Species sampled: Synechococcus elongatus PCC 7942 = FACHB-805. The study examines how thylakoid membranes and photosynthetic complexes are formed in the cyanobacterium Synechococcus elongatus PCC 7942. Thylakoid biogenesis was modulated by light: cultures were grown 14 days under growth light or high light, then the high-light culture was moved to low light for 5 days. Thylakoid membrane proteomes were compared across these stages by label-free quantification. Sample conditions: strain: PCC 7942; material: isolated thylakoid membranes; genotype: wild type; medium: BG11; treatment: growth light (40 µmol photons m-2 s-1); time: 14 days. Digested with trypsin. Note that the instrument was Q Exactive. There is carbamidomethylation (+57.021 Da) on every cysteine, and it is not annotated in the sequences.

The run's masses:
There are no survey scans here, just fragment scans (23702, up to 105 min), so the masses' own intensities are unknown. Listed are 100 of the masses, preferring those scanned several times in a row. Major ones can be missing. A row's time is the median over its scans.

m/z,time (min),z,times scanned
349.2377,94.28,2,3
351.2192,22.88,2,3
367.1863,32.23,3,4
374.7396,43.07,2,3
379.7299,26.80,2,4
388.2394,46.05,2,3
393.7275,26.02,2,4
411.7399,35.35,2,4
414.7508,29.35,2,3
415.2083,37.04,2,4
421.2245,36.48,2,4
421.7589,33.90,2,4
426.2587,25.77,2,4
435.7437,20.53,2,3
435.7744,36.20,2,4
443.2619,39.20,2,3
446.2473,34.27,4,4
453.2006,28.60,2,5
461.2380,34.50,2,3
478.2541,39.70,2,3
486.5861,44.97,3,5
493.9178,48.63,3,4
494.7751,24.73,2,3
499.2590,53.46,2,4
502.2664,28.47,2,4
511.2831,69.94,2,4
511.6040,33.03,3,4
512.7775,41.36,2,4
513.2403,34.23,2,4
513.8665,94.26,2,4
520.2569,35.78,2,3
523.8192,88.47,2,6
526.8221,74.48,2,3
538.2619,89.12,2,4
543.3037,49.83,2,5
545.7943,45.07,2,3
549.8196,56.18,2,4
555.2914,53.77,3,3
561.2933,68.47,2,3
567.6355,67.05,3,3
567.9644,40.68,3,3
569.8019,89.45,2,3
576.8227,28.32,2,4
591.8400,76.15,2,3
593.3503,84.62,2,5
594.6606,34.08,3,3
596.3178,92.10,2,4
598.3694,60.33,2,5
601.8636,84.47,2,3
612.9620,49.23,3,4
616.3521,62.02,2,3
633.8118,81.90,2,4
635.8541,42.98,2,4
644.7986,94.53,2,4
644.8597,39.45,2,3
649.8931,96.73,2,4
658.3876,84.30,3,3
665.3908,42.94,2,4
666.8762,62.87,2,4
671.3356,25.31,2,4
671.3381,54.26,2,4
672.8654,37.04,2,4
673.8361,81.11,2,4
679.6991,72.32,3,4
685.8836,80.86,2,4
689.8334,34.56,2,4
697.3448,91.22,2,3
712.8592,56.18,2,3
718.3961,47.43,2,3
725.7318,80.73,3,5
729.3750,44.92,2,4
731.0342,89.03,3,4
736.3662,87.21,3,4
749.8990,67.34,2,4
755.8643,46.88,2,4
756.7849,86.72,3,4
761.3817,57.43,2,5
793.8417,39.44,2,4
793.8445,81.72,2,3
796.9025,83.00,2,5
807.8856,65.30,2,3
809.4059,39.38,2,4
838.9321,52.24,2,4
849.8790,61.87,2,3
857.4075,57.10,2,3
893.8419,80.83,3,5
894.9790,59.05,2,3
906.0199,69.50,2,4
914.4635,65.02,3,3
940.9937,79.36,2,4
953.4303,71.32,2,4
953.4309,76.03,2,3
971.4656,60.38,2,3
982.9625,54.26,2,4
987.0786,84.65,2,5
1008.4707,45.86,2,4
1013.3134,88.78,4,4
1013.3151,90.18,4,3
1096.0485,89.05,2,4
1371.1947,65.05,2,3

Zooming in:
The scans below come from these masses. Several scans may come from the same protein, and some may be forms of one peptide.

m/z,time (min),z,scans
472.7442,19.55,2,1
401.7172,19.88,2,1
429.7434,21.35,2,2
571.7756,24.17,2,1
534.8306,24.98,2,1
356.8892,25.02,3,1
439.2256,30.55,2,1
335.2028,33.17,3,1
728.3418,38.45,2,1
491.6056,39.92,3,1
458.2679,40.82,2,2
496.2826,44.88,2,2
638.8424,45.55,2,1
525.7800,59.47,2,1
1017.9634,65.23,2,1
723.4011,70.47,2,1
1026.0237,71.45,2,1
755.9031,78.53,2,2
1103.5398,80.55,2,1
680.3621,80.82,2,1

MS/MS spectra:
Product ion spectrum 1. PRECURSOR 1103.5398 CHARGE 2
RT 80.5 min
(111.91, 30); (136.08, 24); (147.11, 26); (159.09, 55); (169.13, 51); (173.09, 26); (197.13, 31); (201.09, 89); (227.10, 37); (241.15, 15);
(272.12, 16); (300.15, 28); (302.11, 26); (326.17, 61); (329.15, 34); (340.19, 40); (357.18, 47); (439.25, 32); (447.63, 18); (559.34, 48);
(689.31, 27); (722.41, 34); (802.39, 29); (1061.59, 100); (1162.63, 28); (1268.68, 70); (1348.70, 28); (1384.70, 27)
Proposed sequence: AEAGLDWDWTPELYGELLK
ID confidence: very high
Fragment annotation:
- 1061.59: y9
- 201.09: b2
- 159.09: W immonium
- 559.34: y5
- 357.18: int AGLD
- 340.19: int PEL
- 227.10: int PE
- 329.15: b4
- 722.41: y6
- 1348.70: y11
- 300.15: int GEL
- 1162.63: y10
- 689.31: int PELYGE
- 173.09: a2
- 302.11: int DW
- 147.11: y1
- 136.08: Y immonium
- 272.12: b3

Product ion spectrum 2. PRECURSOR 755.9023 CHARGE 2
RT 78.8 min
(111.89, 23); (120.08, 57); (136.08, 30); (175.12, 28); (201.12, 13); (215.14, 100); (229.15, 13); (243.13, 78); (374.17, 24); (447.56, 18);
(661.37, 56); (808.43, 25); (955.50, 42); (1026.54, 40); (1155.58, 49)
Proposed sequence: ELIEAFFPEFIR
ID confidence: very high
Fragment annotation:
- 215.14: a2
- 243.13: b2
- 120.08: F immonium
- 661.37: y5
- 1155.58: y9
- 955.50: y7
- 1026.54: y8
- 175.12: y1
- 808.43: y6
- 374.17: int FPE

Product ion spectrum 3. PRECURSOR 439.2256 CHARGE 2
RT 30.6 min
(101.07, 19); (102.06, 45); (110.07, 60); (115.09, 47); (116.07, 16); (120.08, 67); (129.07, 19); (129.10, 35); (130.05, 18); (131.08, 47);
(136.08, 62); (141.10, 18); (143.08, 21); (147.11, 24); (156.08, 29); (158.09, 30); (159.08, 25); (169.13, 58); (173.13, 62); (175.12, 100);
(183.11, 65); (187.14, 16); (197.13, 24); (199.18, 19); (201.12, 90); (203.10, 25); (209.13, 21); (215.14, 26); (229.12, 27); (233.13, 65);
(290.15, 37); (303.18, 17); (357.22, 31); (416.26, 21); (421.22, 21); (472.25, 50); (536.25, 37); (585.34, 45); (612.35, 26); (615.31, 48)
Proposed sequence: EVLDVM(ox)R
ID confidence: moderate
Fragment annotation:
- 175.12: y1
- 201.12: a2
- 472.25: y4-CH4SO
- 102.06: a1
- 585.34: y5-CH4SO
- 536.25: y4
- 357.22: y3-CH4SO
- 158.09: y1-NH3
- 229.12: b2
- 421.22: y3

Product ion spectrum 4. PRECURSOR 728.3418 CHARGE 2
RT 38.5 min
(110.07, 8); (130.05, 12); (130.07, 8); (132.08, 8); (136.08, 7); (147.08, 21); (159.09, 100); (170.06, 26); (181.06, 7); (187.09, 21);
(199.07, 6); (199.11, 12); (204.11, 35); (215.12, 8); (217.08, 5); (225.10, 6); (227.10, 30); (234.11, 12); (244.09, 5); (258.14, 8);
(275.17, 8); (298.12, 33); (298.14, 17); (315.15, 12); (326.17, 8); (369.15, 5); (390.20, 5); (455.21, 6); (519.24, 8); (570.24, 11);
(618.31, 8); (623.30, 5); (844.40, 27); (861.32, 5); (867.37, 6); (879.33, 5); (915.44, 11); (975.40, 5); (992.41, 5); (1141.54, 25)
Proposed sequence: WQPEAPEVEDQK
ID confidence: very high
Fragment annotation:
- 159.09: W immonium
- 298.12: b2-NH3
- 227.10: int PE
- 844.40: y7
- 1141.54: y10
- 298.14: int PEA
- 199.11: int PE-CO
- 315.15: b2
- 570.24: int PEVED
- 915.44: y8
- 258.14: y2-NH3
- 519.24: y4
- 618.31: y5
- 326.17: int PEV
- 275.17: y2
- 455.21: int PEVE
- 244.09: int DQ
- 623.30: int PEAPEV
- 390.20: y3

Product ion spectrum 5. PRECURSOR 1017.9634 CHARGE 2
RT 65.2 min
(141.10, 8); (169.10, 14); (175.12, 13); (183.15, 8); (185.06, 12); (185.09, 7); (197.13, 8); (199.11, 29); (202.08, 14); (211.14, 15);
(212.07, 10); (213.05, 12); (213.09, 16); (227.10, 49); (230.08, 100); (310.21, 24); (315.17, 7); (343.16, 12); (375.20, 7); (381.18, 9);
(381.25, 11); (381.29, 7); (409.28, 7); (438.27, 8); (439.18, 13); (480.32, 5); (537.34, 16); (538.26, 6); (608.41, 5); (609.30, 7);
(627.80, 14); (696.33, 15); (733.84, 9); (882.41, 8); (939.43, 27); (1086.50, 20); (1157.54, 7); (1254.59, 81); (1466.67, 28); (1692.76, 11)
Proposed sequence: DNLPEPDPAFGWSAYAER
ID confidence: very high
Fragment annotation:
- 230.08: b2
- 1254.59: y11
- 227.10: int PE
- 199.11: int PE-CO
- 1466.67: y13
- 939.43: y8
- 1086.50: y9
- 213.09: int PD
- 211.14: int LP
- 696.33: y6
- 627.80: y11++
- 169.10: int PA
- 202.08: a2
- 175.12: y1
- 439.18: int PEPD
- 343.16: b3
- 213.05: b2-NH3
- 1692.76: y15
- 212.07: b2-H2O
- 381.18: int PDPA
- 733.84: y13++
- 141.10: int PA-CO
- 882.41: y7
- 183.15: int LP-CO
- 609.30: y5
- 1157.54: y10
- 315.17: a3
- 185.09: int PD-CO
- 375.20: y3
- 538.26: y4

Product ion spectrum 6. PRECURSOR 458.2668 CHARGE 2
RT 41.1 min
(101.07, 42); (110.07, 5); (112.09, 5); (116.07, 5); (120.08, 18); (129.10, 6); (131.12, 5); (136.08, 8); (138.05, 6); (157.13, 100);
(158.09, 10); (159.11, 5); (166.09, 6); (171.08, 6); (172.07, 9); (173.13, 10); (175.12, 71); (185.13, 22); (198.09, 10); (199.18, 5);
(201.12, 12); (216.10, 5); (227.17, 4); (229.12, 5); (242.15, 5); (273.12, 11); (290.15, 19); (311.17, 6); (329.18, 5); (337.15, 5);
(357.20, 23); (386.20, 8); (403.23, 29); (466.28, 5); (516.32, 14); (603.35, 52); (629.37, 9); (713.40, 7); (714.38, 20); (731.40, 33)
Proposed sequence: ALQSILDR
ID confidence: very high
Fragment annotation:
- 157.13: a2
- 175.12: y1
- 603.35: y5
- 101.07: Q immonium
- 731.40: y6
- 403.23: y3
- 357.20: y6-H2O++
- 185.13: b2
- 714.38: y6-NH3
- 290.15: y2
- 516.32: y4
- 201.12: int SI
- 273.12: y2-NH3
- 198.09: int QS-H2O
- 173.13: int SI-CO
- 158.09: y1-NH3
- 386.20: y3-NH3
- 713.40: y6-H2O
- 311.17: int LQS-H2O
- 242.15: int LQ
- 199.18: int IL-CO
- 112.09: R-NH3 immonium
- 216.10: int QS
- 329.18: int LQS
- 229.12: int LD
- 227.17: int IL

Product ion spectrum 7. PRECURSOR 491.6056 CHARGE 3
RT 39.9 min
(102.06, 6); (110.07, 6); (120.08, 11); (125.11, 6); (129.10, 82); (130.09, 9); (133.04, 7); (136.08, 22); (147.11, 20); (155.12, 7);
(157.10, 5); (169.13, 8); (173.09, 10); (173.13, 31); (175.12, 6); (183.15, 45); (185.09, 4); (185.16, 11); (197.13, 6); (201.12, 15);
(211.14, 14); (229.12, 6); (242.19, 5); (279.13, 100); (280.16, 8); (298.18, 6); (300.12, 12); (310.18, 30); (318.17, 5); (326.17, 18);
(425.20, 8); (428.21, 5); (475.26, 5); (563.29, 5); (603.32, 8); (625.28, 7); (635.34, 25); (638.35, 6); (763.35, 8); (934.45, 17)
Proposed sequence: LSPIKPSDPIDYK
ID confidence: very high
Fragment annotation:
- 129.10: y1-H2O
- 173.13: a2
- 310.18: y2
- 635.34: y5
- 136.08: Y immonium
- 147.11: y1
- 326.17: int DPI
- 934.45: y8
- 201.12: b2
- 300.12: int PSD
- 130.09: y1-NH3
- 280.16: b3-H2O
- 425.20: y3
- 625.28: int PSDPID
- 298.18: b3
- 638.35: int PIKPSD
- 428.21: int KPSD
- 318.17: y5++

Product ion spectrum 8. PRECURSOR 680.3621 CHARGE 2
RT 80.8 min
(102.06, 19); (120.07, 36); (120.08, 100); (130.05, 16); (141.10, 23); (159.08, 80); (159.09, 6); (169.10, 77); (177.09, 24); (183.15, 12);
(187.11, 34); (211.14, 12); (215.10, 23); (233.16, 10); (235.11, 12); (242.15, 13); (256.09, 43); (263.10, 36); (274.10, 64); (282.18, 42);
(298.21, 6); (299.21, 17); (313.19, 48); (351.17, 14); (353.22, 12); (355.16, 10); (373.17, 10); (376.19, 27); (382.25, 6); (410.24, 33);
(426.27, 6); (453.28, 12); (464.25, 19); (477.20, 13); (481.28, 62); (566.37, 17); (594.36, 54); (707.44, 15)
Proposed sequence: PALQALIFDVDGT
ID confidence: very high
Fragment annotation:
- 120.08: F immonium
- 159.08: y2-H2O
- 169.10: b2
- 274.10: y3-H2O
- 481.28: b5
- 594.36: b6
- 313.19: int ALQ
- 282.18: b3
- 263.10: int FD
- 120.07: y1
- 187.11: int DV-CO
- 410.24: b4
- 376.19: int IFD
- 177.09: y2
- 215.10: int DV
- 141.10: a2
- 102.06: y1-H2O
- 464.25: b5-NH3
- 566.37: a6
- 707.44: b7
- 477.20: int FDVD
- 242.15: int LQ
- 453.28: a5
- 235.11: int FD-CO
- 373.17: y4-H2O
- 298.21: int ALI
- 382.25: a4
- 426.27: int LQAL

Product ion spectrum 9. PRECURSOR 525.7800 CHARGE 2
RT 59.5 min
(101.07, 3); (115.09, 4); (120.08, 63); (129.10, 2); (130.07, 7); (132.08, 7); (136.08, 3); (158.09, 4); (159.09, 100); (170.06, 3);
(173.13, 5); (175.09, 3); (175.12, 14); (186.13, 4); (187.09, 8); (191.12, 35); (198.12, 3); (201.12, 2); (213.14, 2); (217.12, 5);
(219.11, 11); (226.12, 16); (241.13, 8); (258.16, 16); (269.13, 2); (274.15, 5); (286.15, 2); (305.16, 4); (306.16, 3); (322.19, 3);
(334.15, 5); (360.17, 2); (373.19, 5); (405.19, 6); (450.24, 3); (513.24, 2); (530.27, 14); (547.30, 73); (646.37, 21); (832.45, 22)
Proposed sequence: unassigned

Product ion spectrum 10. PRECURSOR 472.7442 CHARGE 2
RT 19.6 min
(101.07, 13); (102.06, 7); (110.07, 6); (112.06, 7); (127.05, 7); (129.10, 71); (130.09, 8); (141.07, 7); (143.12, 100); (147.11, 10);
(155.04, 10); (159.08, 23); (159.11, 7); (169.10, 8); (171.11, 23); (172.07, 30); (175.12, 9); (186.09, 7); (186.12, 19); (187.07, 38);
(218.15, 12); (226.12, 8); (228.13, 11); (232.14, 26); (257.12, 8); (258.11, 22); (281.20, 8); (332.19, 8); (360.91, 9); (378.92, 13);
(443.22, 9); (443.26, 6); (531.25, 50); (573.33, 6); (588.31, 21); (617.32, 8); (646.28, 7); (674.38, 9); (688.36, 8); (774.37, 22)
Proposed sequence: GLGEGAQNAK
ID confidence: very high
Fragment annotation:
- 143.12: a2
- 129.10: y1-H2O
- 171.11: b2
- 258.11: int EGA
- 774.37: y8
- 588.31: y6
- 101.07: Q immonium
- 218.15: y2
- 228.13: b3
- 147.11: y1
- 443.22: y4-NH3
- 332.19: y3
- 257.12: int GAQ
- 130.09: y1-NH3
- 102.06: E immonium

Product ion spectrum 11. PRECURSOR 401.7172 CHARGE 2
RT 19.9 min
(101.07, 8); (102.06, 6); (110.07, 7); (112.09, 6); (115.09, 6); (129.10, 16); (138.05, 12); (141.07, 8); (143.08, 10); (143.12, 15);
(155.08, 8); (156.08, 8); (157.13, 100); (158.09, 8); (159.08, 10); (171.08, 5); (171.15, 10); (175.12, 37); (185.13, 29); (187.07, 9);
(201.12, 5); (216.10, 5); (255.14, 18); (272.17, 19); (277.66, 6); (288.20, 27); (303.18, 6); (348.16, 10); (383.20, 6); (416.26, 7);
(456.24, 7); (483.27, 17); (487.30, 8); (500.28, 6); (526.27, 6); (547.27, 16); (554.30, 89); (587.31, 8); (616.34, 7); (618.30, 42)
Proposed sequence: ALAM(ox)QPR
ID confidence: moderate
Fragment annotation:
- 157.13: a2
- 554.30: y5-CH4SO
- 618.30: y5
- 175.12: y1
- 185.13: b2
- 272.17: y2
- 255.14: y2-NH3
- 483.27: y4-CH4SO
- 547.27: y4
- 158.09: y1-NH3
- 101.07: Q immonium
- 383.20: y3-NH3
- 112.09: R-NH3 immonium

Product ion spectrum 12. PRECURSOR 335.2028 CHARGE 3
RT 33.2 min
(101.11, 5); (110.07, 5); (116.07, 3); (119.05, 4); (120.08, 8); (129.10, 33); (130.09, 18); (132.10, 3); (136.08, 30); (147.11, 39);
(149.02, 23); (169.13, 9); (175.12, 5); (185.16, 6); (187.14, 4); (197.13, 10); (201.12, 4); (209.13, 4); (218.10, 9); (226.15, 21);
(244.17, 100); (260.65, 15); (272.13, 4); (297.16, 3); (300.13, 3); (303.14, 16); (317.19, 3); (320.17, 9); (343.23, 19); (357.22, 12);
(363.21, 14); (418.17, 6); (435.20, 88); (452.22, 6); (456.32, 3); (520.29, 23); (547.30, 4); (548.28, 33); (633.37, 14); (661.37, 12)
Proposed sequence: YRDIIVPK
ID confidence: very high
Fragment annotation:
- 244.17: y2
- 435.20: b3
- 147.11: y1
- 548.28: b4
- 129.10: y1-H2O
- 136.08: Y immonium
- 520.29: a4
- 226.15: y2-H2O
- 343.23: y3
- 130.09: y1-NH3
- 303.14: b2-NH3
- 633.37: a5
- 661.37: b5
- 197.13: int VP
- 218.10: b3++
- 320.17: b2
- 169.13: int VP-CO
- 418.17: b3-NH3
- 101.11: K immonium
- 272.13: int RD
- 456.32: y4

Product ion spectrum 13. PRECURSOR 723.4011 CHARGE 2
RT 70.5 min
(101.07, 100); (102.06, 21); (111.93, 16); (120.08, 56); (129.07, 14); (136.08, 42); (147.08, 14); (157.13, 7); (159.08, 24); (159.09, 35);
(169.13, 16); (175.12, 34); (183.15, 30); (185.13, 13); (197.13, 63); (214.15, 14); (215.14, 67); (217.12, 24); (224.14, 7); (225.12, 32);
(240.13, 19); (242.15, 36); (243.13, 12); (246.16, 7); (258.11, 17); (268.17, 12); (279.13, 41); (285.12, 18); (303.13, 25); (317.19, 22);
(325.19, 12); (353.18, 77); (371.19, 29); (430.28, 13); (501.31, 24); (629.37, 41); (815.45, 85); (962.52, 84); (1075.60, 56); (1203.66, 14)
Proposed sequence: ELQLFWQAIAAR
ID confidence: very high
Fragment annotation:
- 101.07: Q immonium
- 815.45: y7
- 962.52: y8
- 353.18: b3-H2O
- 215.14: a2
- 120.08: F immonium
- 1075.60: y9
- 629.37: y6
- 242.15: int LQ
- 159.09: W immonium
- 175.12: y1
- 225.12: b2-H2O
- 371.19: b3
- 501.31: y5
- 317.19: y3
- 102.06: a1
- 214.15: int LQ-CO
- 1203.66: y10
- 430.28: y4
- 185.13: int AI
- 243.13: b2
- 246.16: y2
- 157.13: int AI-CO

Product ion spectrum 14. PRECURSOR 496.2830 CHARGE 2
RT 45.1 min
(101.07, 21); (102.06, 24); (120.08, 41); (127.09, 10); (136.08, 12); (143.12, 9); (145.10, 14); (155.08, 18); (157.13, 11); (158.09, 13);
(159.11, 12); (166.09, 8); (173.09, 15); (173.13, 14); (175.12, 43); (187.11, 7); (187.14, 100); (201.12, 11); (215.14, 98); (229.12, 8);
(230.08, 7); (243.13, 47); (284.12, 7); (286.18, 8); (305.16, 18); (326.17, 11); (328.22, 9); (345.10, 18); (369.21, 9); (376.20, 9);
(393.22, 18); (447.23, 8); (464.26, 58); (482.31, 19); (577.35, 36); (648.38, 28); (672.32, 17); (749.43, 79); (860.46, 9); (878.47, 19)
Proposed sequence: LETAIAAFR
ID confidence: very high
Fragment annotation:
- 215.14: a2
- 749.43: y7
- 464.26: y4
- 243.13: b2
- 175.12: y1
- 120.08: F immonium
- 577.35: y5
- 648.38: y6
- 102.06: E immonium
- 878.47: y8
- 155.08: int TA-H2O
- 305.16: y2-NH3
- 393.22: y3
- 173.09: int TA
- 145.10: int TA-CO
- 158.09: y1-NH3
- 326.17: b3-H2O
- 376.20: y3-NH3
- 860.46: y8-H2O
- 447.23: y4-NH3
- 286.18: int TAI

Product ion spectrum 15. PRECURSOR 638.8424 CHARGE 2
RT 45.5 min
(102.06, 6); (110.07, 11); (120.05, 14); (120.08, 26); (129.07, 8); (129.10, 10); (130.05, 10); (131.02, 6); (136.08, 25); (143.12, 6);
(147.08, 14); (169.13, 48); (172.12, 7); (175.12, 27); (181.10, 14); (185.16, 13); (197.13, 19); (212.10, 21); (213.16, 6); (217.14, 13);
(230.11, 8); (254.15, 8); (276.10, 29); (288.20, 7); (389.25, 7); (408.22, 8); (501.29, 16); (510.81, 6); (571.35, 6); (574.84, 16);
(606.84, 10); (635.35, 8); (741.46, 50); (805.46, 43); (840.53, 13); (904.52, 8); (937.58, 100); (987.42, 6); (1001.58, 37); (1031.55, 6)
Proposed sequence: AGM(ox)PVGLM(ox)VTLR
ID confidence: very high
Fragment annotation:
- 937.58: y9-CH4SO
- 741.46: y7-CH4SO
- 805.46: y7
- 1001.58: y9
- 276.10: b3
- 175.12: y1
- 212.10: b3-CH4SO
- 501.29: y9++
- 840.53: y8-CH4SO
- 606.84: p-CH4SO++
- 254.15: int PVG
- 408.22: b5-CH4SO
- 635.35: y5
- 129.07: b2
- 904.52: y8
- 389.25: y3
- 288.20: y2
- 571.35: y5-CH4SO

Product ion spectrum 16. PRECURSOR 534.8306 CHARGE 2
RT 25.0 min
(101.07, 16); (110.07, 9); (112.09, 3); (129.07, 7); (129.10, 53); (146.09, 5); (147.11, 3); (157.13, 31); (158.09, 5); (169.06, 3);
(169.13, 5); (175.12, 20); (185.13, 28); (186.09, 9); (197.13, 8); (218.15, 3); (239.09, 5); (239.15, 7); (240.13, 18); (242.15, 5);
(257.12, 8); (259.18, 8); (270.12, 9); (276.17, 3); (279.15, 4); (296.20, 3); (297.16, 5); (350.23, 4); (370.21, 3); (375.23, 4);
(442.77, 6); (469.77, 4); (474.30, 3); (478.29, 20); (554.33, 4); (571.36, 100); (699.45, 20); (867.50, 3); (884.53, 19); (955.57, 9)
Proposed sequence: IAGQKPVVTR
ID confidence: very high
Fragment annotation:
- 571.36: y5
- 157.13: a2
- 185.13: b2
- 175.12: y1
- 478.29: y9++
- 699.45: y6
- 884.53: y8
- 101.07: Q immonium
- 186.09: int GQ
- 955.57: y9
- 197.13: int PV
- 257.12: int AGQ
- 129.07: int AG
- 442.77: y8++
- 242.15: b3
- 158.09: y1-NH3
- 169.13: int PV-CO
- 350.23: y6++
- 554.33: y5-NH3
- 375.23: y3
- 469.77: y9-NH3++
- 370.21: b4
- 276.17: y2
- 296.20: int PVV
- 474.30: y4
- 112.09: R-NH3 immonium
- 867.50: y8-NH3

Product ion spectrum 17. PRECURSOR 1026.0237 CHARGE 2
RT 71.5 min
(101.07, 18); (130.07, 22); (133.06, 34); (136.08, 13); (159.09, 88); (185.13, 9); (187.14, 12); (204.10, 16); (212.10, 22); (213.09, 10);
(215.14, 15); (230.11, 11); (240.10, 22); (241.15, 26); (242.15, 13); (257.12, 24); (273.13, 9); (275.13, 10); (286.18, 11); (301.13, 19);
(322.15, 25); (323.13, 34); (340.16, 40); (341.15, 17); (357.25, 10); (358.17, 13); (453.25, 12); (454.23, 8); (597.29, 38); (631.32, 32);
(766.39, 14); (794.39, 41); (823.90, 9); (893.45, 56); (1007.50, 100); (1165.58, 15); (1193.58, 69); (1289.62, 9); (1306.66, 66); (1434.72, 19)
Proposed sequence: not identified

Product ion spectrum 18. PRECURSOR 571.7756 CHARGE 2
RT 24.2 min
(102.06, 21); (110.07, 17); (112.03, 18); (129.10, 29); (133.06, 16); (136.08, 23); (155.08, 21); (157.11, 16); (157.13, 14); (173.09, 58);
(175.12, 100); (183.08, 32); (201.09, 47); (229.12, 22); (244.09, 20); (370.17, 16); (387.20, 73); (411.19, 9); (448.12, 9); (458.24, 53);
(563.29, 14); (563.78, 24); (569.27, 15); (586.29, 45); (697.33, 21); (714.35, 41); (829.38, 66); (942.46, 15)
Proposed sequence: EALDQQAPDR
ID confidence: very high
Fragment annotation:
- 175.12: y1
- 387.20: y3
- 829.38: y7
- 173.09: a2
- 458.24: y4
- 201.09: b2
- 586.29: y5
- 714.35: y6
- 183.08: b2-H2O
- 229.12: int LD
- 102.06: a1
- 697.33: y6-NH3
- 244.09: int DQ
- 370.17: y3-NH3
- 157.11: y1-H2O
- 942.46: y8
- 569.27: y5-NH3
- 411.19: b4-H2O

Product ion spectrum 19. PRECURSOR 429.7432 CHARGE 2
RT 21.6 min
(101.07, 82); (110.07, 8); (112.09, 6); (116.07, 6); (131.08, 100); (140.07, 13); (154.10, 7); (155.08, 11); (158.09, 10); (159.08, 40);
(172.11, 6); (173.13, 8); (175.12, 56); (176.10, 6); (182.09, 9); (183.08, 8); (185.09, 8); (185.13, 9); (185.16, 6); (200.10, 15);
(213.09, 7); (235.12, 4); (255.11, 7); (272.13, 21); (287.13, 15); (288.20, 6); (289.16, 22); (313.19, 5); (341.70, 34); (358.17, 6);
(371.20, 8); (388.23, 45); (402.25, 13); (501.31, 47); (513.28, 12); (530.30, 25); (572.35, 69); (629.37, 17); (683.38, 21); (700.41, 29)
Proposed sequence: SAQAIVNR
ID confidence: very high
Fragment annotation:
- 131.08: a2
- 101.07: Q immonium
- 572.35: y5
- 175.12: y1
- 501.31: y4
- 388.23: y3
- 159.08: b2
- 700.41: y6
- 289.16: y2
- 683.38: y6-NH3
- 272.13: y2-NH3
- 287.13: b3
- 200.10: int AQ
- 158.09: y1-NH3
- 185.13: int AI
- 371.20: y3-NH3
- 358.17: b4
- 172.11: int AQ-CO
- 112.09: R-NH3 immonium
- 313.19: int QAI

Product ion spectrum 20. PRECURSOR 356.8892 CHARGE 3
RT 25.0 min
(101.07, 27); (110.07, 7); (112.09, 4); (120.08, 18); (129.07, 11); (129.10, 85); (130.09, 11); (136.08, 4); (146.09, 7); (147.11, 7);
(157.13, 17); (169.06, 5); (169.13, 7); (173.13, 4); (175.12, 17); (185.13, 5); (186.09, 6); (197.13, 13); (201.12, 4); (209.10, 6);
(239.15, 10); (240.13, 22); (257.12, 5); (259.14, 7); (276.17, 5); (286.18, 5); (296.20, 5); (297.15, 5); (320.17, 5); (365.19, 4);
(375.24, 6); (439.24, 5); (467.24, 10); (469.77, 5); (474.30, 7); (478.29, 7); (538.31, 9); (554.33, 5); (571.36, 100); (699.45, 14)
The same neutral mass as scan 16, in a different charge state and at about the same time. Recurring here: that scan's b2, y1, y2, y3, y4, y5, y6 and y9++.
Proposed sequence: IAGQKPVVTR
ID confidence: very high
Fragment annotation:
- 571.36: y5
- 101.07: Q immonium
- 175.12: y1
- 157.13: a2
- 699.45: y6
- 474.30: y4
- 478.29: y9++
- 259.14: y2-NH3
- 375.24: y3
- 554.33: y5-NH3
- 185.13: b2
- 257.12: int AGQ
- 296.20: int PVV
- 286.18: y5++
- 469.77: y9-NH3++
- 276.17: y2
- 112.09: R-NH3 immonium

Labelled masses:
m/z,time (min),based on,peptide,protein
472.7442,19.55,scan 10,GLGEGAQNAK,rplE
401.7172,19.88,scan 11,ALAM(ox)QPR (uncertain),"ATPase (Q31RN8), if the peptide is right"
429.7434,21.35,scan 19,SAQAIVNR,DUF4349 domain-containing protein (Q31KZ8)
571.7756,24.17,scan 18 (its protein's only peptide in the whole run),EALDQQAPDR,DUF3172 domain-containing protein (Q31NN3) (rests on one peptide)
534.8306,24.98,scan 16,IAGQKPVVTR,rplE
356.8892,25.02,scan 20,IAGQKPVVTR,rplE
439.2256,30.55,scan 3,EVLDVM(ox)R (uncertain),"ATPase (Q31RN8), if the peptide is right"
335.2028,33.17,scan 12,YRDIIVPK,rplE
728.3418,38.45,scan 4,WQPEAPEVEDQK,"HAD-superfamily hydrolase subfamily IA, variant 3 (Q31M04)"
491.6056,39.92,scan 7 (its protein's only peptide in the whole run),LSPIKPSDPIDYK,rpsR (rests on one peptide)
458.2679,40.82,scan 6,ALQSILDR,DUF4349 domain-containing protein (Q31KZ8)
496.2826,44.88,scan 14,LETAIAAFR,DUF4349 domain-containing protein (Q31KZ8)
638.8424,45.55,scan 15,AGM(ox)PVGLM(ox)VTLR,rplE
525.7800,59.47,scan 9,not assigned,-
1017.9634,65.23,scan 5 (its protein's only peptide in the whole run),DNLPEPDPAFGWSAYAER,CAB/ELIP/HLIP superfamily protein (Q31NK8) (rests on one peptide)
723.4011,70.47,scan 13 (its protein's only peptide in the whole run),ELQLFWQAIAAR,crtL (rests on one peptide)
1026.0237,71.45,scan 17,not assigned,-
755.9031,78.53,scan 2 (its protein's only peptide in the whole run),ELIEAFFPEFIR,DUF4351 domain-containing protein (Q31PC8) (rests on one peptide)
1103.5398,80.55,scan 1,AEAGLDWDWTPELYGELLK,"HAD-superfamily hydrolase subfamily IA, variant 3 (Q31M04)"
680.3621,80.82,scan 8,PALQALIFDVDGT,"HAD-superfamily hydrolase subfamily IA, variant 3 (Q31M04)"

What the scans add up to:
- Scans 1, 4 and 8: 3 peptides of HAD-superfamily hydrolase subfamily IA, variant 3 (Synpcc7942_1885, Q31M04). These scans cover residues 2-14, 32-50 and 65-76 of its 255 residues.
- Scans 6, 14 and 19: 3 peptides of DUF4349 domain-containing protein (Synpcc7942_2241, Q31KZ8). These scans cover residues 77-84, 113-121 and 156-163 of its 290 residues.
- Scans 10, 12, 15, 16 and 20: 4 peptides of Large ribosomal subunit protein uL5 (rplE, Q31L19). These scans cover residues 7-14, 38-47, 59-68 and 80-91 of its 179 residues.